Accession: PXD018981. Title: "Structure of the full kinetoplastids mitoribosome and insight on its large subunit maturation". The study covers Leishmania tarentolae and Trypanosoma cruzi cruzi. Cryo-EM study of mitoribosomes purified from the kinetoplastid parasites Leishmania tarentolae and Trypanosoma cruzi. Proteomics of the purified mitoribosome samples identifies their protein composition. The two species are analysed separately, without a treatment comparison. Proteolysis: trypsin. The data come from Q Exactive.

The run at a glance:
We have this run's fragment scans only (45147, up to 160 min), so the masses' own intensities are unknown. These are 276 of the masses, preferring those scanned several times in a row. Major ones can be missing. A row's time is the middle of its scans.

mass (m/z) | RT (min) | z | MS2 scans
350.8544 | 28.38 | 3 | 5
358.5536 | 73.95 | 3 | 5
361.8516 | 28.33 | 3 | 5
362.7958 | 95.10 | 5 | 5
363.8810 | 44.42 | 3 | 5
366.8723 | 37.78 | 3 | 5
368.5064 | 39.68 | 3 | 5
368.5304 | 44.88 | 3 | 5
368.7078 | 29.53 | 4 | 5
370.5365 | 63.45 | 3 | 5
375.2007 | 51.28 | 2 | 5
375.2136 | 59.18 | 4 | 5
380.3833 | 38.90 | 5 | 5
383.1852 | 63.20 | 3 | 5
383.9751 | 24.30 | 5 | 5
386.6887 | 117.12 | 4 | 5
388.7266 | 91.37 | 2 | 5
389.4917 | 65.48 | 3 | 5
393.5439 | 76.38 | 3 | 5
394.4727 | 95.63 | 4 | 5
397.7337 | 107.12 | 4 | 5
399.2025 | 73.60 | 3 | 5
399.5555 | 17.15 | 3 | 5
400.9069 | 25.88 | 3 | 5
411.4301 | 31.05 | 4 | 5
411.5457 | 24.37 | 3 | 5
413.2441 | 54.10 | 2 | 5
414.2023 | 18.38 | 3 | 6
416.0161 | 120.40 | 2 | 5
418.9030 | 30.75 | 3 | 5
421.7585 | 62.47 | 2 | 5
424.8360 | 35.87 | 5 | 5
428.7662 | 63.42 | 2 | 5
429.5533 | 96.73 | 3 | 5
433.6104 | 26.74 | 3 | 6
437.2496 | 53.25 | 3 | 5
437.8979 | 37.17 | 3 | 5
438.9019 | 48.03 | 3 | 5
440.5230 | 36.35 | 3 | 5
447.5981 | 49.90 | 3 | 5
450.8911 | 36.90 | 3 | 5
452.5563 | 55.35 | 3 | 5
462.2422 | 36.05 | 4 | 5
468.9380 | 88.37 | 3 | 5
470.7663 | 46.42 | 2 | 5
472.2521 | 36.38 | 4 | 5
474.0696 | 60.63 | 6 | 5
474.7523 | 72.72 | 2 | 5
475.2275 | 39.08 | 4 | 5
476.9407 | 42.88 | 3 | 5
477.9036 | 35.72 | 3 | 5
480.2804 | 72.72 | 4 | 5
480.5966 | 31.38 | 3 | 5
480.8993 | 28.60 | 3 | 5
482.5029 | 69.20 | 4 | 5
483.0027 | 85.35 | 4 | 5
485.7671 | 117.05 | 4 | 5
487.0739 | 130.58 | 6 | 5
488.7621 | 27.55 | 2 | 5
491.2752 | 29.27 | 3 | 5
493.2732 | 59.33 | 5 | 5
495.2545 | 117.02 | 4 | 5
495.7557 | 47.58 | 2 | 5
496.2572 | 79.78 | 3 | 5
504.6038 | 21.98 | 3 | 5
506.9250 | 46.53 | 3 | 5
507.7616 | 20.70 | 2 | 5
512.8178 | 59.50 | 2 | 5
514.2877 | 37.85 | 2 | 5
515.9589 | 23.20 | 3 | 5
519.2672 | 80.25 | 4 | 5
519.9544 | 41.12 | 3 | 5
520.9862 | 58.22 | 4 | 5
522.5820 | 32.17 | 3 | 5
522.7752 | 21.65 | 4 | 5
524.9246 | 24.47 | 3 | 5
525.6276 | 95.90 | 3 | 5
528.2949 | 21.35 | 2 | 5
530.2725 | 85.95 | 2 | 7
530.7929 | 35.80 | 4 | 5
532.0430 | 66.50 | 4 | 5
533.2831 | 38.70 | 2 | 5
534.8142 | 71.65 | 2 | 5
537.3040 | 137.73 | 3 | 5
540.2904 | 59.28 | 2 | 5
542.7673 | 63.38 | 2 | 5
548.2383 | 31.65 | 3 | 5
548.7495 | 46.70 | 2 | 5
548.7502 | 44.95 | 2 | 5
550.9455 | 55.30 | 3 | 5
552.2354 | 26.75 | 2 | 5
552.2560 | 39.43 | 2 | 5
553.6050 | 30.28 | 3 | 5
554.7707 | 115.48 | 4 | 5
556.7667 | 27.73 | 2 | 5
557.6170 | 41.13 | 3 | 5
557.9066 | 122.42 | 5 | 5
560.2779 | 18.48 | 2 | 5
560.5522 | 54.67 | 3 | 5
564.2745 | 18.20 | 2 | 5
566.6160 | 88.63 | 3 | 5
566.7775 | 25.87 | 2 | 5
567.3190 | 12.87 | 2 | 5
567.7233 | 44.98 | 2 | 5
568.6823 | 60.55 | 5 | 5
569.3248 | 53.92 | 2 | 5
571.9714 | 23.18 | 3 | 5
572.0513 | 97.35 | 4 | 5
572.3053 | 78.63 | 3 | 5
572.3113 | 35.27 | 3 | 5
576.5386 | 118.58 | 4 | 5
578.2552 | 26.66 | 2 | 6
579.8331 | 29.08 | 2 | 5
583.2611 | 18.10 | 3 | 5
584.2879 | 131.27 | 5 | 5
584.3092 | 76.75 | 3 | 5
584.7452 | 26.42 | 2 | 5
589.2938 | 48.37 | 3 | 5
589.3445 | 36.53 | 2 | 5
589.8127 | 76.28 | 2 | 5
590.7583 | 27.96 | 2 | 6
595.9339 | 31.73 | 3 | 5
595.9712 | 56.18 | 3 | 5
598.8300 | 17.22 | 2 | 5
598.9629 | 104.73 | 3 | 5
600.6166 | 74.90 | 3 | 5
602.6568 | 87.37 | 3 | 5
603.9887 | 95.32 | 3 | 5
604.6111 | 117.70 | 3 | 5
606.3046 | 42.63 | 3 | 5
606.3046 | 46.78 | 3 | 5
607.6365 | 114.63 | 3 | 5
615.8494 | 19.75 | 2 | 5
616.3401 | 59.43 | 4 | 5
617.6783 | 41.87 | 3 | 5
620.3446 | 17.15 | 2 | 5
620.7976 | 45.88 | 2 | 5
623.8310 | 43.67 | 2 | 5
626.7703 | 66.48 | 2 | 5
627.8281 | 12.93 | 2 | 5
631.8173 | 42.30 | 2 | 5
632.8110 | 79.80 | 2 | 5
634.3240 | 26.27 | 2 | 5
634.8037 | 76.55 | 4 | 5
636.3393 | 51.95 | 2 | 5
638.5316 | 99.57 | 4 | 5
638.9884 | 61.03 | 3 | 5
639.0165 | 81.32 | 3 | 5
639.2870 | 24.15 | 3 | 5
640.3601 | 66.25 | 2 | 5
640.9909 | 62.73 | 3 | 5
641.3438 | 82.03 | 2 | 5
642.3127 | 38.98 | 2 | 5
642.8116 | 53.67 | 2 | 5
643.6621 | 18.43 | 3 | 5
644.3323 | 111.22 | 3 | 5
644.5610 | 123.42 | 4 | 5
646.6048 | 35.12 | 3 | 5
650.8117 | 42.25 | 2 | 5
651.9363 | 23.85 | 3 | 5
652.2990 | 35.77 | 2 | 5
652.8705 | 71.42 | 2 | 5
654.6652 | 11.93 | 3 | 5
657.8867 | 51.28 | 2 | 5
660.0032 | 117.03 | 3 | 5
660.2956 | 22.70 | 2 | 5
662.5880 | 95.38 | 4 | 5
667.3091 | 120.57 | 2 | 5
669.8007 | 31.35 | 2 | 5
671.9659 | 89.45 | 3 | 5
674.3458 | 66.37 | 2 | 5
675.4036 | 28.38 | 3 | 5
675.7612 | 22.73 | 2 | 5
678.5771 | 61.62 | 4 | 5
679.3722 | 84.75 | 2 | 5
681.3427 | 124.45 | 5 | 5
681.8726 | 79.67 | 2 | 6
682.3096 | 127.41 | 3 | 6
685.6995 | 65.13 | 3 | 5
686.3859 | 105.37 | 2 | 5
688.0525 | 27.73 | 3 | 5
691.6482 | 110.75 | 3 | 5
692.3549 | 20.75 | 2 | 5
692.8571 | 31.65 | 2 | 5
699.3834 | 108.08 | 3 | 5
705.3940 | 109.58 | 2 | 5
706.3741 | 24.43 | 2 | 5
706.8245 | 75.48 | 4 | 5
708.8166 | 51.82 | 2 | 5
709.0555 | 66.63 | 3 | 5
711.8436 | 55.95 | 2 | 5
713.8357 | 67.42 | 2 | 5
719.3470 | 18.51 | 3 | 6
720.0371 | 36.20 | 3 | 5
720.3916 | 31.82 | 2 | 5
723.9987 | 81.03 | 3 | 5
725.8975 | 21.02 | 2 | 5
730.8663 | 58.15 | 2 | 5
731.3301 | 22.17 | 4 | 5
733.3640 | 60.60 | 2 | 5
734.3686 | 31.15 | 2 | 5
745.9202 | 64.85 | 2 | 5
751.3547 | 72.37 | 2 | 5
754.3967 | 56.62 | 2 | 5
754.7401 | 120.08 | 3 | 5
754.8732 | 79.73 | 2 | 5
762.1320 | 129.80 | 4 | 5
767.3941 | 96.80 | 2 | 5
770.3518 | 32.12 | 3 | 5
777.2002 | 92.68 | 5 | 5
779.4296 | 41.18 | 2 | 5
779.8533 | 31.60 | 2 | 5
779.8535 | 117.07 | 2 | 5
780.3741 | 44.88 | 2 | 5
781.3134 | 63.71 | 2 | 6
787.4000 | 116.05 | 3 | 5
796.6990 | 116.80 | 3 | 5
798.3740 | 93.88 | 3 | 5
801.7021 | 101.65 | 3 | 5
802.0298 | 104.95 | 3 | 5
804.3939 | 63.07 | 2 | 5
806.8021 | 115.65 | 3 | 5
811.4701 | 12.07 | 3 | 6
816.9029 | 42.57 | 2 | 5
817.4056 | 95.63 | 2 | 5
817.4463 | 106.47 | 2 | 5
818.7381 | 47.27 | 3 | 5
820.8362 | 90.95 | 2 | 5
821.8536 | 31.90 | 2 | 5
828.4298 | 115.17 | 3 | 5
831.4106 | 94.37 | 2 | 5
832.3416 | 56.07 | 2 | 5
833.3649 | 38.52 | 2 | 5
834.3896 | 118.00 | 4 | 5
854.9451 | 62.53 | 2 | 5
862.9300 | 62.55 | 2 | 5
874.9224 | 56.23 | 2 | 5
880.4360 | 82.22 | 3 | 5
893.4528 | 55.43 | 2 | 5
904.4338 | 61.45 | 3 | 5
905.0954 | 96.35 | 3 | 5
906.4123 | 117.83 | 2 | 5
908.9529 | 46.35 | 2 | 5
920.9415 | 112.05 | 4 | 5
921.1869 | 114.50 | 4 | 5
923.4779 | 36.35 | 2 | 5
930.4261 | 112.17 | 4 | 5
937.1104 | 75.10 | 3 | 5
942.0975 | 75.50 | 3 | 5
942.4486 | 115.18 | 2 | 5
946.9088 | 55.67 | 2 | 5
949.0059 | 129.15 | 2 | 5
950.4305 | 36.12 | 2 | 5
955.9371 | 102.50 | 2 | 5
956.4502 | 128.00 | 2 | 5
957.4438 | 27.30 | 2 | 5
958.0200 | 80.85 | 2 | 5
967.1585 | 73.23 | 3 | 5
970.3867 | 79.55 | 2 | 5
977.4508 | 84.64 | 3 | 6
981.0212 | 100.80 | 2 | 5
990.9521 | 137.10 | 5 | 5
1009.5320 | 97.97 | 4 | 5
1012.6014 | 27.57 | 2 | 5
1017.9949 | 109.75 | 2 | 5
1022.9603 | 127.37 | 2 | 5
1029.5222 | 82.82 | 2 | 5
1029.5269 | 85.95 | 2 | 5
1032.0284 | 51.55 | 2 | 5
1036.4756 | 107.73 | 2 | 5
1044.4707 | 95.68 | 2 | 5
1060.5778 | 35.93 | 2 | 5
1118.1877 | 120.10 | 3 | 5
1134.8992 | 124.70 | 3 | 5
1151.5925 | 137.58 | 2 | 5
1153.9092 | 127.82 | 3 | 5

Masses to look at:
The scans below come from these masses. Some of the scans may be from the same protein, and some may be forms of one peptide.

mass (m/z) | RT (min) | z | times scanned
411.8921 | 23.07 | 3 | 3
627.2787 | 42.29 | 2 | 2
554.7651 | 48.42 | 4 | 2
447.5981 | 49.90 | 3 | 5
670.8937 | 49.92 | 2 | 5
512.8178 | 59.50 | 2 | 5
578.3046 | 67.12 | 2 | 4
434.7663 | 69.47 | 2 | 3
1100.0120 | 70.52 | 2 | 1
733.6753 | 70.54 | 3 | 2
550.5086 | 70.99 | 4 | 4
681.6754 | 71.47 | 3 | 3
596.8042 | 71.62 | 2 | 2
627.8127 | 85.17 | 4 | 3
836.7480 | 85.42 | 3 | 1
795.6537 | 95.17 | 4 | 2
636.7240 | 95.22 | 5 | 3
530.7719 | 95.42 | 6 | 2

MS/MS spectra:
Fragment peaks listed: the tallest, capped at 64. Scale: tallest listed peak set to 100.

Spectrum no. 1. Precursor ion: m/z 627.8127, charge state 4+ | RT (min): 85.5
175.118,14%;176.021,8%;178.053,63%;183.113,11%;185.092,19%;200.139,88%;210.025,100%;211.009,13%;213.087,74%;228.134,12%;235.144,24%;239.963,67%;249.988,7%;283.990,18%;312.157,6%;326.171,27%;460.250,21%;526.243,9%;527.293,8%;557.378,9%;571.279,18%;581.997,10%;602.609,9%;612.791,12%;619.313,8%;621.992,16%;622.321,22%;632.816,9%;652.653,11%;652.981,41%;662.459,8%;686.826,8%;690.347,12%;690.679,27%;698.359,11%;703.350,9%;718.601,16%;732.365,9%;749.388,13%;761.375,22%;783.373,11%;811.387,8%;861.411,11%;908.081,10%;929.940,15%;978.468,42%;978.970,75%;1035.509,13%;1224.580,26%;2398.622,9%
Labelled peaks:
200.14,a(2)
978.97,y(17)²⁺ M+1
978.47,y(17)²⁺
326.17,int IPD
690.68,y(18)³⁺ M+1
1224.58,y(10)
460.25,y(4)
929.94,y(16)²⁺
175.12,y(1)
612.79,y(10)²⁺
228.13,b(2)
690.35,y(18)³⁺
698.36,y(6)
652.65,y(17)³⁺
861.41,y(7)
Best candidate: NIPDLPSNASKFPHEYHTPTSR (0.90)
From: LysM domain-containing protein (Tc00.1047053507941.10, Q4DEM5, Trypanosoma cruzi)

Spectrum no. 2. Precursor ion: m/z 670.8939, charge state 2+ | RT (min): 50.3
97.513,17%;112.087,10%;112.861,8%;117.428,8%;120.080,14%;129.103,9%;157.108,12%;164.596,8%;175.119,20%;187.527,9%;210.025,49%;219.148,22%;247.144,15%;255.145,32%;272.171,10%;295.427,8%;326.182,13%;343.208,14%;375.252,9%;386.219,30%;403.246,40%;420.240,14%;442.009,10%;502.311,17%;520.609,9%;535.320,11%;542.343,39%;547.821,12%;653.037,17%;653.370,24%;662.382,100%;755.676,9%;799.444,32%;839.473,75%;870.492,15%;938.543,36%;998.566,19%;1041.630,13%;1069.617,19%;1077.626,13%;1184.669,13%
Labelled peaks:
662.38,precursor-NH3²⁺
839.47,y(8)
403.25,b(3)
542.34,y(5)
938.54,y(9)
255.15,y(2)-NH3
799.44,b(7)
386.22,b(3)-NH3
653.37,b(6)-NH3
219.15,a(2)
175.12,y(1)
998.57,b(9)
1069.62,b(10)
502.31,b(4)
870.49,b(8)
247.14,b(2)
420.24,y(8)²⁺
343.21,y(3)
120.08,immonium F
1077.63,y(10)-NH3
326.18,y(3)-NH3
157.11,y(1)-H2O
547.82,y(10)²⁺
272.17,y(2)
112.09,immonium R-NH3
375.25,a(3)
Best candidate: FVRVPAEAKAPR (0.99)
From: LysM domain-containing protein (Tc00.1047053507941.10, Q4DEM5, Trypanosoma cruzi)

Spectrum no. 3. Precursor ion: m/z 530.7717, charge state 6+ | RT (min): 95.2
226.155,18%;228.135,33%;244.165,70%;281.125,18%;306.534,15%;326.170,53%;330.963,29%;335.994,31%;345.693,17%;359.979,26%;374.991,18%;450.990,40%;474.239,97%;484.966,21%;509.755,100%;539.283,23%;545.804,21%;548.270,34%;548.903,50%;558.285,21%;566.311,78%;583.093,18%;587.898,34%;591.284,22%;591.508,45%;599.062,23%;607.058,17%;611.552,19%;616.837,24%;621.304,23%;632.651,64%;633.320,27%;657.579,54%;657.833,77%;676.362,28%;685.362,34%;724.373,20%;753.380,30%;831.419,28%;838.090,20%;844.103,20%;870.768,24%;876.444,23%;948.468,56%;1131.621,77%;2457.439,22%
Compared with scan 1, the neutral mass is about 671.36 Da heavier. Recurring here: scan 1's b(2). Moved by the same mass, divided by the ion's charge: that scan's y(4) to 1131.62 (y(10) here), y(10)²⁺ to 948.47 (y(16)²⁺ here), y(17)³⁺ to 876.44 (y(23)³⁺ here).
Labelled peaks:
566.31,y(10)²⁺
1131.62,y(10)
244.17,y(2)
632.65,y(16)³⁺
948.47,y(16)²⁺
326.17,int IPD
685.36,y(12)²⁺
228.14,b(2)
753.38,y(19)³⁺
676.36,y(12)-H2O²⁺
831.42,y(14)²⁺
633.32,b(6)-NH3
616.84,y(11)²⁺
876.44,y(23)³⁺
724.37,y(18)³⁺
844.10,y(22)³⁺
226.16,y(2)-H2O
345.69,y(6)²⁺
Best candidate: NIPDLPSNASKFPHEYHTPTSRFPTTPK (0.90)
From: LysM domain-containing protein (Tc00.1047053507941.10, Q4DEM5, Trypanosoma cruzi)

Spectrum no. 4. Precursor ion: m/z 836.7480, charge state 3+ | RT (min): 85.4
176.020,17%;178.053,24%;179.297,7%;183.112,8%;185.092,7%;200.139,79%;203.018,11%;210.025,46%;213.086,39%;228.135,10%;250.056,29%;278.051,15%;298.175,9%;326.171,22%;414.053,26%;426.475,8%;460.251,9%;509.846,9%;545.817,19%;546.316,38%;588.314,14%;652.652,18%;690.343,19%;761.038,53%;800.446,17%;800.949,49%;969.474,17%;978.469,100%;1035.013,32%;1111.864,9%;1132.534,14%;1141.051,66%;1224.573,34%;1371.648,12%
The same neutral mass as scan 1, at another charge and at about the same time. The peaks in common include that scan's b(2), y(4), y(10) and y(17)²⁺.
Labelled peaks:
978.47,y(17)²⁺
200.14,a(2)
1141.05,y(20)²⁺
761.04,y(20)³⁺
213.09,int PD
1224.57,y(10)
1035.01,y(18)²⁺
326.17,int IPD
969.47,y(17)-H2O²⁺
1132.53,y(20)-NH3²⁺
1371.65,y(11)
228.14,b(2)
298.18,int LPS
460.25,y(4)
185.09,int PS
Best candidate: NIPDLPSNASKFPHEYHTPTSR (0.90)
From: LysM domain-containing protein (Tc00.1047053507941.10, Q4DEM5, Trypanosoma cruzi)

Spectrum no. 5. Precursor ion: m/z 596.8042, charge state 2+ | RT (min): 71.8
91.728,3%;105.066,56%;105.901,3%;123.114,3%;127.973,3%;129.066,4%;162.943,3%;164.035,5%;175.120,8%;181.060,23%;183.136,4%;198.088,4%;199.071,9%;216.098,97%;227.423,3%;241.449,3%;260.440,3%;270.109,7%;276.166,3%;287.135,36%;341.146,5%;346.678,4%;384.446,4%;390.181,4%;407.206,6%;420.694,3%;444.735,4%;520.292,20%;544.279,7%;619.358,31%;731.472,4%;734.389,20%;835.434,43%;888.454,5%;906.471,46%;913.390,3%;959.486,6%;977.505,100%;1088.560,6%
Labelled peaks:
977.51,y(9)
216.10,b(2)
906.47,y(8)
835.43,y(7)
287.14,b(3)
619.36,y(5)
734.39,y(6)
520.29,y(4)
199.07,b(2)-NH3
175.12,y(1)
270.11,b(3)-NH3
544.28,y(10)-H2O²⁺
407.21,y(3)
959.49,y(9)-H2O
341.15,b(4)-NH3
888.45,y(8)-H2O
444.74,y(8)-H2O²⁺
390.18,y(3)-NH3
198.09,b(2)-H2O
276.17,y(2)
Best candidate: SQAATDVLMTR (0.99)
From: LysM domain-containing protein (Tc00.1047053507941.10, Q4DEM5, Trypanosoma cruzi)

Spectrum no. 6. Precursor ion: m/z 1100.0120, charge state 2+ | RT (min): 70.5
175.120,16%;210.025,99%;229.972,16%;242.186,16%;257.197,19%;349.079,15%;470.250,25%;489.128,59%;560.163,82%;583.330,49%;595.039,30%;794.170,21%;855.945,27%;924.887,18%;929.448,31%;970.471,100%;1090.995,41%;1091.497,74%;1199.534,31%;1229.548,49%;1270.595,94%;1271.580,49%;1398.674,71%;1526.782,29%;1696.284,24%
Labelled peaks:
970.47,y(9)
1270.60,y(12)
560.16,b(5)
1091.50,precursor-NH3²⁺
1398.67,y(13)
489.13,b(4)
583.33,y(5)
1229.55,b(11)
1091.00,precursor-H2O²⁺
929.45,b(8)
1199.53,y(11)
1526.78,y(14)
855.95,y(16)²⁺
470.25,y(4)
257.20,int KK
175.12,y(1)
242.19,int LK
Best candidate: C(pyrocam)SEEALKKANDGQSDLSHAR (0.70)
From: LysM domain-containing protein (Tc00.1047053507941.10, Q4DEM5, Trypanosoma cruzi), if the peptide is right

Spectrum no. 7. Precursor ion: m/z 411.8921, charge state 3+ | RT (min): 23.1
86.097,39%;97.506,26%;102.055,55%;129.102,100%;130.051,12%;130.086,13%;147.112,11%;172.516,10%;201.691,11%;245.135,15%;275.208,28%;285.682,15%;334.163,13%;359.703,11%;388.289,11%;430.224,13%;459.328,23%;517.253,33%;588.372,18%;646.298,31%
Labelled peaks:
129.10,y(1)-H2O
102.06,immonium E
86.10,immonium L/I
517.25,b(4)
646.30,b(5)
275.21,y(2)
459.33,y(4)
588.37,y(5)
285.68,y(5)-H2O²⁺
130.09,y(1)-NH3
430.22,b(3)
388.29,y(3)
147.11,y(1)
Best candidate: LRC(cam)SEEALKK (0.99)
From: LysM domain-containing protein (Tc00.1047053507941.10, Q4DEM5, Trypanosoma cruzi)

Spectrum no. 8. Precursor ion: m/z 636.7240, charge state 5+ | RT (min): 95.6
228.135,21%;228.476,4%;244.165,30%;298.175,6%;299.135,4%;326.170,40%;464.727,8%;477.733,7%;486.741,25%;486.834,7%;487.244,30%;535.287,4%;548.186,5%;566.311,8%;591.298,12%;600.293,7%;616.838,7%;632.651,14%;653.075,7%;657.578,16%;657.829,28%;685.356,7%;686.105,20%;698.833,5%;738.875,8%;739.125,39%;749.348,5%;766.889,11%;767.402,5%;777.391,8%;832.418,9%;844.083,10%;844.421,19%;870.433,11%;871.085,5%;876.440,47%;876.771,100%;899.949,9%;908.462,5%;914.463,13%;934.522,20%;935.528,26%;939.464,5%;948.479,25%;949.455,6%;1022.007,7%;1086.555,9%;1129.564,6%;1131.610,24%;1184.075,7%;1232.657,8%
Same neutral mass as scan 3, in a different charge state and at about the same time. The peaks in common include scan 3's y(2), y(10), y(10)²⁺, y(11)²⁺, y(12)²⁺, y(16)²⁺, y(16)³⁺ and y(23)³⁺.
Labelled peaks:
876.77,y(23)³⁺ M+1
876.44,y(23)³⁺
326.17,int IPD
244.17,y(2)
948.48,y(16)²⁺
1131.61,y(10)
228.14,b(2)
844.42,y(22)³⁺ M+1
632.65,y(16)³⁺
591.30,y(26)⁵⁺
766.89,y(13)²⁺
844.08,y(22)³⁺
899.95,y(15)²⁺
566.31,y(10)²⁺
1232.66,y(11)
1022.01,y(17)²⁺
600.29,y(15)³⁺
685.36,y(12)²⁺
616.84,y(11)²⁺
1129.56,y(19)²⁺
298.18,int LPS
939.46,y(16)-H2O²⁺
535.29,b(5)-H2O
299.14,int PSN
Best candidate: NIPDLPSNASKFPHEYHTPTSRFPTTPK (0.90)
From: LysM domain-containing protein (Tc00.1047053507941.10, Q4DEM5, Trypanosoma cruzi)

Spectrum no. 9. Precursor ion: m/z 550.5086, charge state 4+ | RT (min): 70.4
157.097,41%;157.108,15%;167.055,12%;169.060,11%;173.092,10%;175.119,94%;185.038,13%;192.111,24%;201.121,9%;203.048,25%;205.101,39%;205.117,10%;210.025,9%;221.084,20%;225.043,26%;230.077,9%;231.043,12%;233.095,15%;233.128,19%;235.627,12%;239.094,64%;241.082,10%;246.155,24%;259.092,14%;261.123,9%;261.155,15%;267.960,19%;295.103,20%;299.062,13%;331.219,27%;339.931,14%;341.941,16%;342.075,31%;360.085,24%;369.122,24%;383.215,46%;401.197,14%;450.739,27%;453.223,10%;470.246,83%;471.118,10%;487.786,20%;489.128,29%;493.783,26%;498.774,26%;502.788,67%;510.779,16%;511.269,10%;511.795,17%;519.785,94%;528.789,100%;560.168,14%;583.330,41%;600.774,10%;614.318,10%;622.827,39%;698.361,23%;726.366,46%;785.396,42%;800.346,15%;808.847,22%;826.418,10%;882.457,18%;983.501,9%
Labelled peaks:
175.12,y(1)
470.25,y(4)
383.22,y(3)
785.40,y(7)
583.33,y(5)
342.08,b(3)-H2O
489.13,b(4)
203.05,a(2)
192.11,y(3)²⁺
360.09,b(3)
246.16,y(2)
698.36,y(6)
808.85,b(15)²⁺
157.11,y(1)-H2O
560.17,b(5)
235.63,y(4)²⁺
231.04,b(2)
453.22,y(4)-NH3
471.12,b(4)-H2O
Best candidate: C(pyrocam)SEEALKKANDGQSDLSHAR (0.75)
From: LysM domain-containing protein (Tc00.1047053507941.10, Q4DEM5, Trypanosoma cruzi), if the peptide is right

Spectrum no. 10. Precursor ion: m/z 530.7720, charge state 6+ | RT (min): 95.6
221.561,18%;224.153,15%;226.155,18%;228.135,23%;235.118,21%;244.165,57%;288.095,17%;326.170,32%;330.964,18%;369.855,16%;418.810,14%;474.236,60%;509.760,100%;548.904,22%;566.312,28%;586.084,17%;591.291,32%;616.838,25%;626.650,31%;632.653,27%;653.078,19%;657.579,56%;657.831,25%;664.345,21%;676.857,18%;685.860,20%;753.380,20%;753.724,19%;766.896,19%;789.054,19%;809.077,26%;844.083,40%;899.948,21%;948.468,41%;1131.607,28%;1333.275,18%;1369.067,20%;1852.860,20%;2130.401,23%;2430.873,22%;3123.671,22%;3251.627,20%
Same precursor as scan 3 and at about the same time. Shared peaks include that scan's y(2), y(10), y(10)²⁺, y(11)²⁺, y(16)²⁺, y(16)³⁺, y(19)³⁺ and y(22)³⁺.
Labelled peaks:
244.17,y(2)
948.47,y(16)²⁺
844.08,y(22)³⁺
326.17,int IPD
566.31,y(10)²⁺
1131.61,y(10)
632.65,y(16)³⁺
616.84,y(11)²⁺
228.14,b(2)
899.95,y(15)²⁺
753.38,y(19)³⁺
766.90,y(13)²⁺
676.86,y(12)-NH3²⁺
226.16,y(2)-H2O
Best candidate: NIPDLPSNASKFPHEYHTPTSRFPTTPK (0.90)
From: LysM domain-containing protein (Tc00.1047053507941.10, Q4DEM5, Trypanosoma cruzi)

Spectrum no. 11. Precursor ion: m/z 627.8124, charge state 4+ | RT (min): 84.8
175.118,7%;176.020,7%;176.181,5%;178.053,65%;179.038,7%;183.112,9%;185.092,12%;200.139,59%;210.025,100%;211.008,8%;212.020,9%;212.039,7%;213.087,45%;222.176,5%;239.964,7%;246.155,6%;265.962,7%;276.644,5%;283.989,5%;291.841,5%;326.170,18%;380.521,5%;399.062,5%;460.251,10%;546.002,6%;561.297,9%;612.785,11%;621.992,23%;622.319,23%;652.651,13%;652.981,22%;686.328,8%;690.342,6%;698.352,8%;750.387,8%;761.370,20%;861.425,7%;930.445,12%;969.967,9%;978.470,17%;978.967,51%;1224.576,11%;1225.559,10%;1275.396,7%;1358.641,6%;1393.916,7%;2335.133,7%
The same precursor as scan 1. Recurring here: scan 1's y(4), y(6), y(7), y(10), y(10)²⁺, y(17)²⁺, y(17)³⁺ and y(18)³⁺.
Labelled peaks:
200.14,a(2)
652.98,y(17)³⁺ M+1
326.17,int IPD
978.47,y(17)²⁺
652.65,y(17)³⁺
1224.58,y(10)
612.79,y(10)²⁺
460.25,y(4)
969.97,y(17)-NH3²⁺
561.30,y(5)
698.35,y(6)
750.39,y(12)²⁺
686.33,y(11)²⁺
861.43,y(7)
175.12,y(1)
690.34,y(18)³⁺
Best candidate: NIPDLPSNASKFPHEYHTPTSR (0.90)
From: LysM domain-containing protein (Tc00.1047053507941.10, Q4DEM5, Trypanosoma cruzi)

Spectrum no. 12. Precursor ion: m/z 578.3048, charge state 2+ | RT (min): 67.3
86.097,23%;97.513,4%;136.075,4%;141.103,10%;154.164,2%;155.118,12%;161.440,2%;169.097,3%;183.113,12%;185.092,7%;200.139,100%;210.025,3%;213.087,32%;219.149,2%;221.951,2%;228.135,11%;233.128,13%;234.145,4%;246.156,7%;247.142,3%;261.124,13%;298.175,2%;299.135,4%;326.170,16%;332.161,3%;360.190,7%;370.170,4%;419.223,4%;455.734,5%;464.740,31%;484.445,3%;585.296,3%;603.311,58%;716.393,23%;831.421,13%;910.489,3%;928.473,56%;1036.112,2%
Labelled peaks:
200.14,a(2)
603.31,y(6)
928.47,y(9)
213.09,int PD
464.74,y(9)²⁺
716.39,y(7)
86.10,immonium L/I
326.17,int IPD
831.42,y(8)
228.14,b(2)
185.09,int PS
455.73,y(9)-H2O²⁺
370.17,int PSNA
419.22,y(4)
234.15,y(2)
299.14,int PSN
585.30,y(6)-H2O
298.18,int LPS
Best candidate: NIPDLPSNASK (0.99)
From: LysM domain-containing protein (Tc00.1047053507941.10, Q4DEM5, Trypanosoma cruzi)

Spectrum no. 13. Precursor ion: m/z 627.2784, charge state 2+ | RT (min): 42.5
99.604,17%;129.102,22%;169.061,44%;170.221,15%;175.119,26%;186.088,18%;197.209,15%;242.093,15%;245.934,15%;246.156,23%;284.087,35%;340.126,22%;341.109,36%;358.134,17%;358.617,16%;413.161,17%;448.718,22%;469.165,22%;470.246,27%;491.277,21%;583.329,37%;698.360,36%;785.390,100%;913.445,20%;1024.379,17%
Labelled peaks:
785.39,y(7)
169.06,b(2)
583.33,y(5)
698.36,y(6)
341.11,b(4)
284.09,b(3)
470.25,y(4)
175.12,y(1)
246.16,y(2)
448.72,y(8)-NH3²⁺
469.17,b(5)
913.45,y(8)
186.09,int GQ
Best candidate: AN(-nh3)DGQSDLSHAR (0.70)
From: LysM domain-containing protein (Tc00.1047053507941.10, Q4DEM5, Trypanosoma cruzi), if the peptide is right

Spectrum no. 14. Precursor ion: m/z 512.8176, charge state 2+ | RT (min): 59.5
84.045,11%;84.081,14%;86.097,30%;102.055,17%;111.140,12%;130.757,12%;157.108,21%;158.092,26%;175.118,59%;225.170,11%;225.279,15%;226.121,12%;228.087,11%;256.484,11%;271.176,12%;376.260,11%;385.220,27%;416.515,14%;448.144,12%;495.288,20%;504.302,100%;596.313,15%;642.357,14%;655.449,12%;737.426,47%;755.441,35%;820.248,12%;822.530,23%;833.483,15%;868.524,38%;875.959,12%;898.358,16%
Labelled peaks:
504.30,precursor-NH3²⁺
175.12,y(1)
737.43,b(6)
868.52,y(7)
755.44,y(6)
86.10,immonium L/I
158.09,y(1)-NH3
157.11,y(1)-H2O
495.29,b(4)-NH3
102.06,immonium E
833.48,b(7)-NH3
642.36,y(5)
271.18,y(2)-NH3
226.12,int PQ
84.05,immonium E-H2O
Best candidate: RLLEPQLR (0.95)
From: LysM domain-containing protein (Tc00.1047053507941.10, Q4DEM5, Trypanosoma cruzi)

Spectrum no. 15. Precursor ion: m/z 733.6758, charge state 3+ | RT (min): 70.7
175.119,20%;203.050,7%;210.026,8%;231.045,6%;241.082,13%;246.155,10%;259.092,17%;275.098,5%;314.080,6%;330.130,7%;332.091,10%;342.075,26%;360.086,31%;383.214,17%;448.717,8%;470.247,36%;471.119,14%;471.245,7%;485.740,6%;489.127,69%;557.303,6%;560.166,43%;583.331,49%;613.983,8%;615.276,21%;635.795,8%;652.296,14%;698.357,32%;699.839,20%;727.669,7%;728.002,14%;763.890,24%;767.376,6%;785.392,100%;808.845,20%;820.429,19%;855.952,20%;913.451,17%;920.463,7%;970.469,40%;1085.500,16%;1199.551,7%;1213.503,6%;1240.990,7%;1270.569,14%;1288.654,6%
Labelled peaks:
785.39,y(7)
489.13,b(4)
583.33,y(5)
560.17,b(5)
970.47,y(9)
470.25,y(4)
698.36,y(6)
360.09,b(3)
342.08,b(3)-H2O
763.89,y(14)²⁺
615.28,b(11)²⁺
175.12,y(1)
855.95,y(16)²⁺
808.85,b(15)²⁺
699.84,y(13)²⁺
820.43,y(15)²⁺
383.21,y(3)
259.09,int EE
913.45,y(8)
1085.50,y(10)
1270.57,y(12)
728.00,precursor-NH3³⁺
471.12,b(4)-H2O
241.08,int EE-H2O
332.09,a(3)
246.16,y(2)
635.80,y(12)²⁺
448.72,y(8)-NH3²⁺
613.98,y(17)³⁺
1199.55,y(11)
920.46,y(17)²⁺
727.67,precursor-H2O³⁺
203.05,a(2)
330.13,int EEA
767.38,y(7)-H2O
485.74,y(9)²⁺
231.05,b(2)
Best candidate: C(pyrocam)SEEALKKANDGQSDLSHAR (0.75)
From: LysM domain-containing protein (Tc00.1047053507941.10, Q4DEM5, Trypanosoma cruzi), if the peptide is right

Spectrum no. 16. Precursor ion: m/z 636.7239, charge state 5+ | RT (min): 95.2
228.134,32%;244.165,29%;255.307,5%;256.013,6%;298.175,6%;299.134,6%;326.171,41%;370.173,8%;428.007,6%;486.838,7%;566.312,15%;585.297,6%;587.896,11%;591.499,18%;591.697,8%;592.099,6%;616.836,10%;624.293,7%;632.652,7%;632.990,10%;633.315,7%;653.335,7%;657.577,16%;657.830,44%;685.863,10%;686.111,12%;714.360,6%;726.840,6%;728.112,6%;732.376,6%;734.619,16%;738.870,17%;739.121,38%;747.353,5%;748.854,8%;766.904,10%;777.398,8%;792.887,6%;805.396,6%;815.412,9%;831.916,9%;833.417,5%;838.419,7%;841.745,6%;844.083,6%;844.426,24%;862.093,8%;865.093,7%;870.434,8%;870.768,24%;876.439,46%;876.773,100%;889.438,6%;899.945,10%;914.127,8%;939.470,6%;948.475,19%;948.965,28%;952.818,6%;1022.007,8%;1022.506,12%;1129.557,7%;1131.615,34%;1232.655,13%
The same precursor as scan 8 and at about the same time. The peaks in common include that scan's y(13)²⁺, y(15)²⁺, y(16)²⁺, y(16)³⁺, y(17)²⁺, y(19)²⁺, y(22)³⁺ and y(23)³⁺.
Labelled peaks:
876.77,y(23)³⁺ M+1
876.44,y(23)³⁺
326.17,int IPD
1131.62,y(10)
228.13,b(2)
244.17,y(2)
948.48,y(16)²⁺
566.31,y(10)²⁺
1232.66,y(11)
1022.51,y(27)³⁺
766.90,y(13)²⁺
632.99,y(16)³⁺ M+1
899.95,y(15)²⁺
616.84,y(11)²⁺
815.41,b(15)-H2O²⁺
370.17,int PSNA
914.13,y(24)³⁺
1022.01,y(17)²⁺
632.65,y(16)³⁺
633.32,precursor-NH3⁵⁺
1129.56,y(19)²⁺
939.47,y(16)-H2O²⁺
298.18,int LPS
299.13,int PSN
585.30,int PSNASK
844.08,y(22)³⁺
833.42,b(8)-H2O
Best candidate: NIPDLPSNASKFPHEYHTPTSRFPTTPK (0.90)
From: LysM domain-containing protein (Tc00.1047053507941.10, Q4DEM5, Trypanosoma cruzi)

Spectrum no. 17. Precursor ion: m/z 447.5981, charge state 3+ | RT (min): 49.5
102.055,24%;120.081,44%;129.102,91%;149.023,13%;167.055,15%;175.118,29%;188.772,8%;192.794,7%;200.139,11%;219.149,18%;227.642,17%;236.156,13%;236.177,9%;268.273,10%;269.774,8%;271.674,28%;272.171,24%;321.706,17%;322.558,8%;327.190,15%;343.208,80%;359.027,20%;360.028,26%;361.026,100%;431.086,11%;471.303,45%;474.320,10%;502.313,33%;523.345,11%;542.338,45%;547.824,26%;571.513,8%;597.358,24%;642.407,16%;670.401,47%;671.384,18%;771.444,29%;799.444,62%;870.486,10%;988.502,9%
The same neutral mass as scan 2, in a different charge state. Shared peaks include that scan's b(4), b(7), b(8), y(1), y(2), y(3), y(5) and y(10)²⁺.
Labelled peaks:
343.21,y(3)
799.44,b(7)
670.40,b(6)
542.34,y(5)
471.30,y(4)
120.08,immonium F
502.31,b(4)
771.44,a(7)
175.12,y(1)
271.67,y(5)²⁺
547.82,y(10)²⁺
272.17,y(2)
597.36,y(11)²⁺
102.06,immonium E
219.15,a(2)
671.38,y(6)
227.64,y(4)-NH3²⁺
642.41,a(6)
327.19,b(6)-NH3²⁺
236.16,y(4)²⁺
200.14,int AK
474.32,a(4)
870.49,b(8)
Best candidate: FVRVPAEAKAPR (0.99)
From: LysM domain-containing protein (Tc00.1047053507941.10, Q4DEM5, Trypanosoma cruzi)

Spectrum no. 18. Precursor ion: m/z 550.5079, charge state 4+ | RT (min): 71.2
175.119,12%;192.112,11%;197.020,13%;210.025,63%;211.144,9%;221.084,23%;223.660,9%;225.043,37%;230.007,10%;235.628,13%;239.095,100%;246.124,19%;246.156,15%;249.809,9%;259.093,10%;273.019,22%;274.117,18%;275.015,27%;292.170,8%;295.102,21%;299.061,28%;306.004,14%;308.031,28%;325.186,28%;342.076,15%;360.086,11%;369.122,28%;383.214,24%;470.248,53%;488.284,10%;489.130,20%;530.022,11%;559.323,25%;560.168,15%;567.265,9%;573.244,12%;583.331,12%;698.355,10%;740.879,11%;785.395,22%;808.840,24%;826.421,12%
Labelled peaks:
470.25,y(4)
383.21,y(3)
808.84,b(15)²⁺
785.40,y(7)
489.13,b(4)
342.08,b(3)-H2O
560.17,b(5)
246.16,y(2)
235.63,y(4)²⁺
175.12,y(1)
583.33,y(5)
192.11,y(3)²⁺
360.09,b(3)
698.36,y(6)
292.17,y(5)²⁺
Best candidate: C(pyrocam)SEEALKKANDGQSDLSHAR (0.70)
From: LysM domain-containing protein (Tc00.1047053507941.10, Q4DEM5, Trypanosoma cruzi), if the peptide is right

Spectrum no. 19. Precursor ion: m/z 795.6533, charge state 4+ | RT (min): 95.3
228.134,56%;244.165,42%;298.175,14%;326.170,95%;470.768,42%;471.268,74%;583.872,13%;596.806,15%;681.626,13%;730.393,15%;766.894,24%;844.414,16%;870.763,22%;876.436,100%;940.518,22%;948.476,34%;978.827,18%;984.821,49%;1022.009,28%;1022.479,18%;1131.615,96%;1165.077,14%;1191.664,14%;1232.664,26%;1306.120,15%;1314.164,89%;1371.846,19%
The same neutral mass as scan 8, at another charge and at about the same time. Shared peaks include that scan's b(2), y(2), y(10), y(11), y(13)²⁺, y(16)²⁺, y(17)²⁺ and y(23)³⁺.
Labelled peaks:
876.44,y(23)³⁺
1131.62,y(10)
326.17,int IPD
1314.16,y(23)²⁺
228.13,b(2)
984.82,y(26)³⁺
244.17,y(2)
948.48,y(16)²⁺
1022.01,y(17)²⁺
1232.66,y(11)
766.89,y(13)²⁺
1165.08,y(20)²⁺
298.18,int LPS
Best candidate: NIPDLPSNASKFPHEYHTPTSRFPTTPK (0.90)
From: LysM domain-containing protein (Tc00.1047053507941.10, Q4DEM5, Trypanosoma cruzi)

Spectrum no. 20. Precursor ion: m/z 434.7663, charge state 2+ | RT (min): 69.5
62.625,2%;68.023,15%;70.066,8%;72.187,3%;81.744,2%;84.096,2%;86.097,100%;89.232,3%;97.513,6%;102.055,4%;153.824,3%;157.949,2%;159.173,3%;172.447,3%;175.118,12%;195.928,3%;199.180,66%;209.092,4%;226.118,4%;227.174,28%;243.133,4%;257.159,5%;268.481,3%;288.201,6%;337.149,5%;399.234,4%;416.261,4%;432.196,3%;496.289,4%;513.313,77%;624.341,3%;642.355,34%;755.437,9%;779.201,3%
Against scan 14, this peptide measures about 156.10 Da lighter. Shared peaks include that scan's y(1), y(5) and y(6).
Labelled peaks:
86.10,immonium L/I
513.31,y(4)
199.18,a(2)
642.36,y(5)
227.17,b(2)
175.12,y(1)
755.44,y(6)
70.07,immonium P
288.20,y(2)
257.16,y(4)²⁺
416.26,y(3)
399.23,y(3)-NH3
226.12,int PQ
496.29,y(4)-NH3
102.06,immonium E
243.13,int LE
624.34,y(5)-H2O
Best candidate: LLEPQLR (0.99)
From: LysM domain-containing protein (Tc00.1047053507941.10, Q4DEM5, Trypanosoma cruzi)

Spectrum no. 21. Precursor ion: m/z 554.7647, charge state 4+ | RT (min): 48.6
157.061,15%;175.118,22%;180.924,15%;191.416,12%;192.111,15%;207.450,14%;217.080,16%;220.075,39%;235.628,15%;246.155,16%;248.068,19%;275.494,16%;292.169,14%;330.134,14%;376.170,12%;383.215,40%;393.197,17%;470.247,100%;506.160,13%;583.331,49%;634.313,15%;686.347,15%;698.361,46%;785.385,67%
Labelled peaks:
470.25,y(4)
785.39,y(7)
583.33,y(5)
698.36,y(6)
383.22,y(3)
220.08,a(2)
175.12,y(1)
248.07,b(2)
393.20,y(7)²⁺
246.16,y(2)
217.08,int SE
235.63,y(4)²⁺
192.11,y(3)²⁺
292.17,y(5)²⁺
506.16,b(4)
Best candidate: C(cam)SEEALKKANDGQSDLSHAR (0.90)
From: LysM domain-containing protein (Tc00.1047053507941.10, Q4DEM5, Trypanosoma cruzi)

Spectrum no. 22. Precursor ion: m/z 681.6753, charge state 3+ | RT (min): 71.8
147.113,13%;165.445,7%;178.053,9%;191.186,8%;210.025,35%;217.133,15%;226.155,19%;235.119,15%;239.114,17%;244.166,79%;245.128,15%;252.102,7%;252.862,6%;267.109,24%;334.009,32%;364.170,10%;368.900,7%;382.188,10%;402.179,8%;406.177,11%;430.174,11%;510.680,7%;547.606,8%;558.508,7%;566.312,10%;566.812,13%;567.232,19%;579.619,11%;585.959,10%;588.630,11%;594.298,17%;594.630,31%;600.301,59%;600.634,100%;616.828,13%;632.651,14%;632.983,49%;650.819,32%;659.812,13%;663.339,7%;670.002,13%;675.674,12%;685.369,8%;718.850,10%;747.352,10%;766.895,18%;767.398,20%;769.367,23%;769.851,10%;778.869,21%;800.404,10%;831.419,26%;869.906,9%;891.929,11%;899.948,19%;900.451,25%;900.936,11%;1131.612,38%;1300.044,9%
Compared with scan 16, this peptide measures about 1136.58 Da lighter. Shared peaks include that scan's y(2), y(10), y(10)²⁺, y(11)²⁺, y(13)²⁺, y(15)²⁺ and y(16)³⁺.
Labelled peaks:
600.63,y(15)³⁺ M+1
244.17,y(2)
600.30,y(15)³⁺
1131.61,y(10)
831.42,y(14)²⁺
900.45,y(15)²⁺ M+1
767.40,y(13)²⁺ M+1
226.16,y(2)-H2O
567.23,int HEYH
899.95,y(15)²⁺
766.90,y(13)²⁺
217.13,a(2)
245.13,b(2)
632.65,y(16)³⁺
566.81,y(10)²⁺ M+1
616.83,y(11)²⁺
147.11,y(1)
675.67,precursor-H2O³⁺
430.17,int HEY
406.18,b(6)²⁺
566.31,y(10)²⁺
382.19,b(3)
685.37,y(12)²⁺
402.18,int YHT
Best candidate: FPHEYHTPTSRFPTTPK (0.99)
From: LysM domain-containing protein (Tc00.1047053507941.10, Q4DEM5, Trypanosoma cruzi)

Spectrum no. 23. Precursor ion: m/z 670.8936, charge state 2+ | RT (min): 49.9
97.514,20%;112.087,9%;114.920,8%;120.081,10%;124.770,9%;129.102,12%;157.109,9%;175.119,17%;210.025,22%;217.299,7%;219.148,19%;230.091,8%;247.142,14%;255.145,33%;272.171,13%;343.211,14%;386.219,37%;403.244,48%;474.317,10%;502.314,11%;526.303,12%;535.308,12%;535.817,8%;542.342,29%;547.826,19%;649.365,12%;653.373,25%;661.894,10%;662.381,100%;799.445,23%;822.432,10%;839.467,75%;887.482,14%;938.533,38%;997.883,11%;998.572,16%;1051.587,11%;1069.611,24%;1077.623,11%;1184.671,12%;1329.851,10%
Same neutral mass as scan 17, in a different charge state and at about the same time. The peaks in common include that scan's b(4), b(7), y(1), y(2), y(3), y(5) and y(10)²⁺.
Labelled peaks:
662.38,precursor-NH3²⁺
839.47,y(8)
403.24,b(3)
938.53,y(9)
386.22,b(3)-NH3
255.15,y(2)-NH3
542.34,y(5)
653.37,b(6)-NH3
1069.61,b(10)
799.45,b(7)
219.15,a(2)
547.83,y(10)²⁺
175.12,y(1)
998.57,b(9)
343.21,y(3)
247.14,b(2)
272.17,y(2)
535.31,b(10)²⁺
526.30,b(10)-H2O²⁺
1051.59,b(10)-H2O
1077.62,y(10)-NH3
502.31,b(4)
822.43,y(8)-NH3
661.89,precursor-H2O²⁺
120.08,immonium F
474.32,a(4)
157.11,y(1)-H2O
112.09,immonium R-NH3
Best candidate: FVRVPAEAKAPR (0.99)
From: LysM domain-containing protein (Tc00.1047053507941.10, Q4DEM5, Trypanosoma cruzi)

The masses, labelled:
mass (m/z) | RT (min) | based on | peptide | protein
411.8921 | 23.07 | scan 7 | LRC(cam)SEEALKK | LysM domain-containing protein (Q4DEM5)
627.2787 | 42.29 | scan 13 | AN(-nh3)DGQSDLSHAR (uncertain) | LysM domain-containing protein (Q4DEM5), if the peptide is right
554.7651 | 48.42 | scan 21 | C(cam)SEEALKKANDGQSDLSHAR | LysM domain-containing protein (Q4DEM5)
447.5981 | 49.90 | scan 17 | FVRVPAEAKAPR | LysM domain-containing protein (Q4DEM5)
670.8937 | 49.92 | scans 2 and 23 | FVRVPAEAKAPR | LysM domain-containing protein (Q4DEM5)
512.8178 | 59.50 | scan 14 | RLLEPQLR | LysM domain-containing protein (Q4DEM5)
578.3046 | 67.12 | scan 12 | NIPDLPSNASK | LysM domain-containing protein (Q4DEM5)
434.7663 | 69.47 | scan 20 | LLEPQLR | LysM domain-containing protein (Q4DEM5)
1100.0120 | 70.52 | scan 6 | C(pyrocam)SEEALKKANDGQSDLSHAR (uncertain) | LysM domain-containing protein (Q4DEM5), if the peptide is right
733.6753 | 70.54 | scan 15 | C(pyrocam)SEEALKKANDGQSDLSHAR (uncertain) | LysM domain-containing protein (Q4DEM5), if the peptide is right
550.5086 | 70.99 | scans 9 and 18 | C(pyrocam)SEEALKKANDGQSDLSHAR (uncertain) | LysM domain-containing protein (Q4DEM5), if the peptide is right
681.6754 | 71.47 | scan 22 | FPHEYHTPTSRFPTTPK | LysM domain-containing protein (Q4DEM5)
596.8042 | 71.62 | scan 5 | SQAATDVLMTR | LysM domain-containing protein (Q4DEM5)
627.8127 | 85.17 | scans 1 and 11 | NIPDLPSNASKFPHEYHTPTSR | LysM domain-containing protein (Q4DEM5)
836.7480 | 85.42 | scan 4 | NIPDLPSNASKFPHEYHTPTSR | LysM domain-containing protein (Q4DEM5)
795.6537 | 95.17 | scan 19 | NIPDLPSNASKFPHEYHTPTSRFPTTPK | LysM domain-containing protein (Q4DEM5)
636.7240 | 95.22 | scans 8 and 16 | NIPDLPSNASKFPHEYHTPTSRFPTTPK | LysM domain-containing protein (Q4DEM5)
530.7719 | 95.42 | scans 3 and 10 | NIPDLPSNASKFPHEYHTPTSRFPTTPK | LysM domain-containing protein (Q4DEM5)

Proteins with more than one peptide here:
- Scans 1, 2, 3, 4, 5, 7, 8, 10, 11, 12, 14, 16, 17, 19, 20, 21, 22 and 23: 10 peptides of LysM domain-containing protein (Tc00.1047053507941.10, Q4DEM5, Trypanosoma cruzi). These scans cover residues 632-684 and 696-723 of its 818 residues. Scans 6, 9, 13, 15 and 18 may belong here too.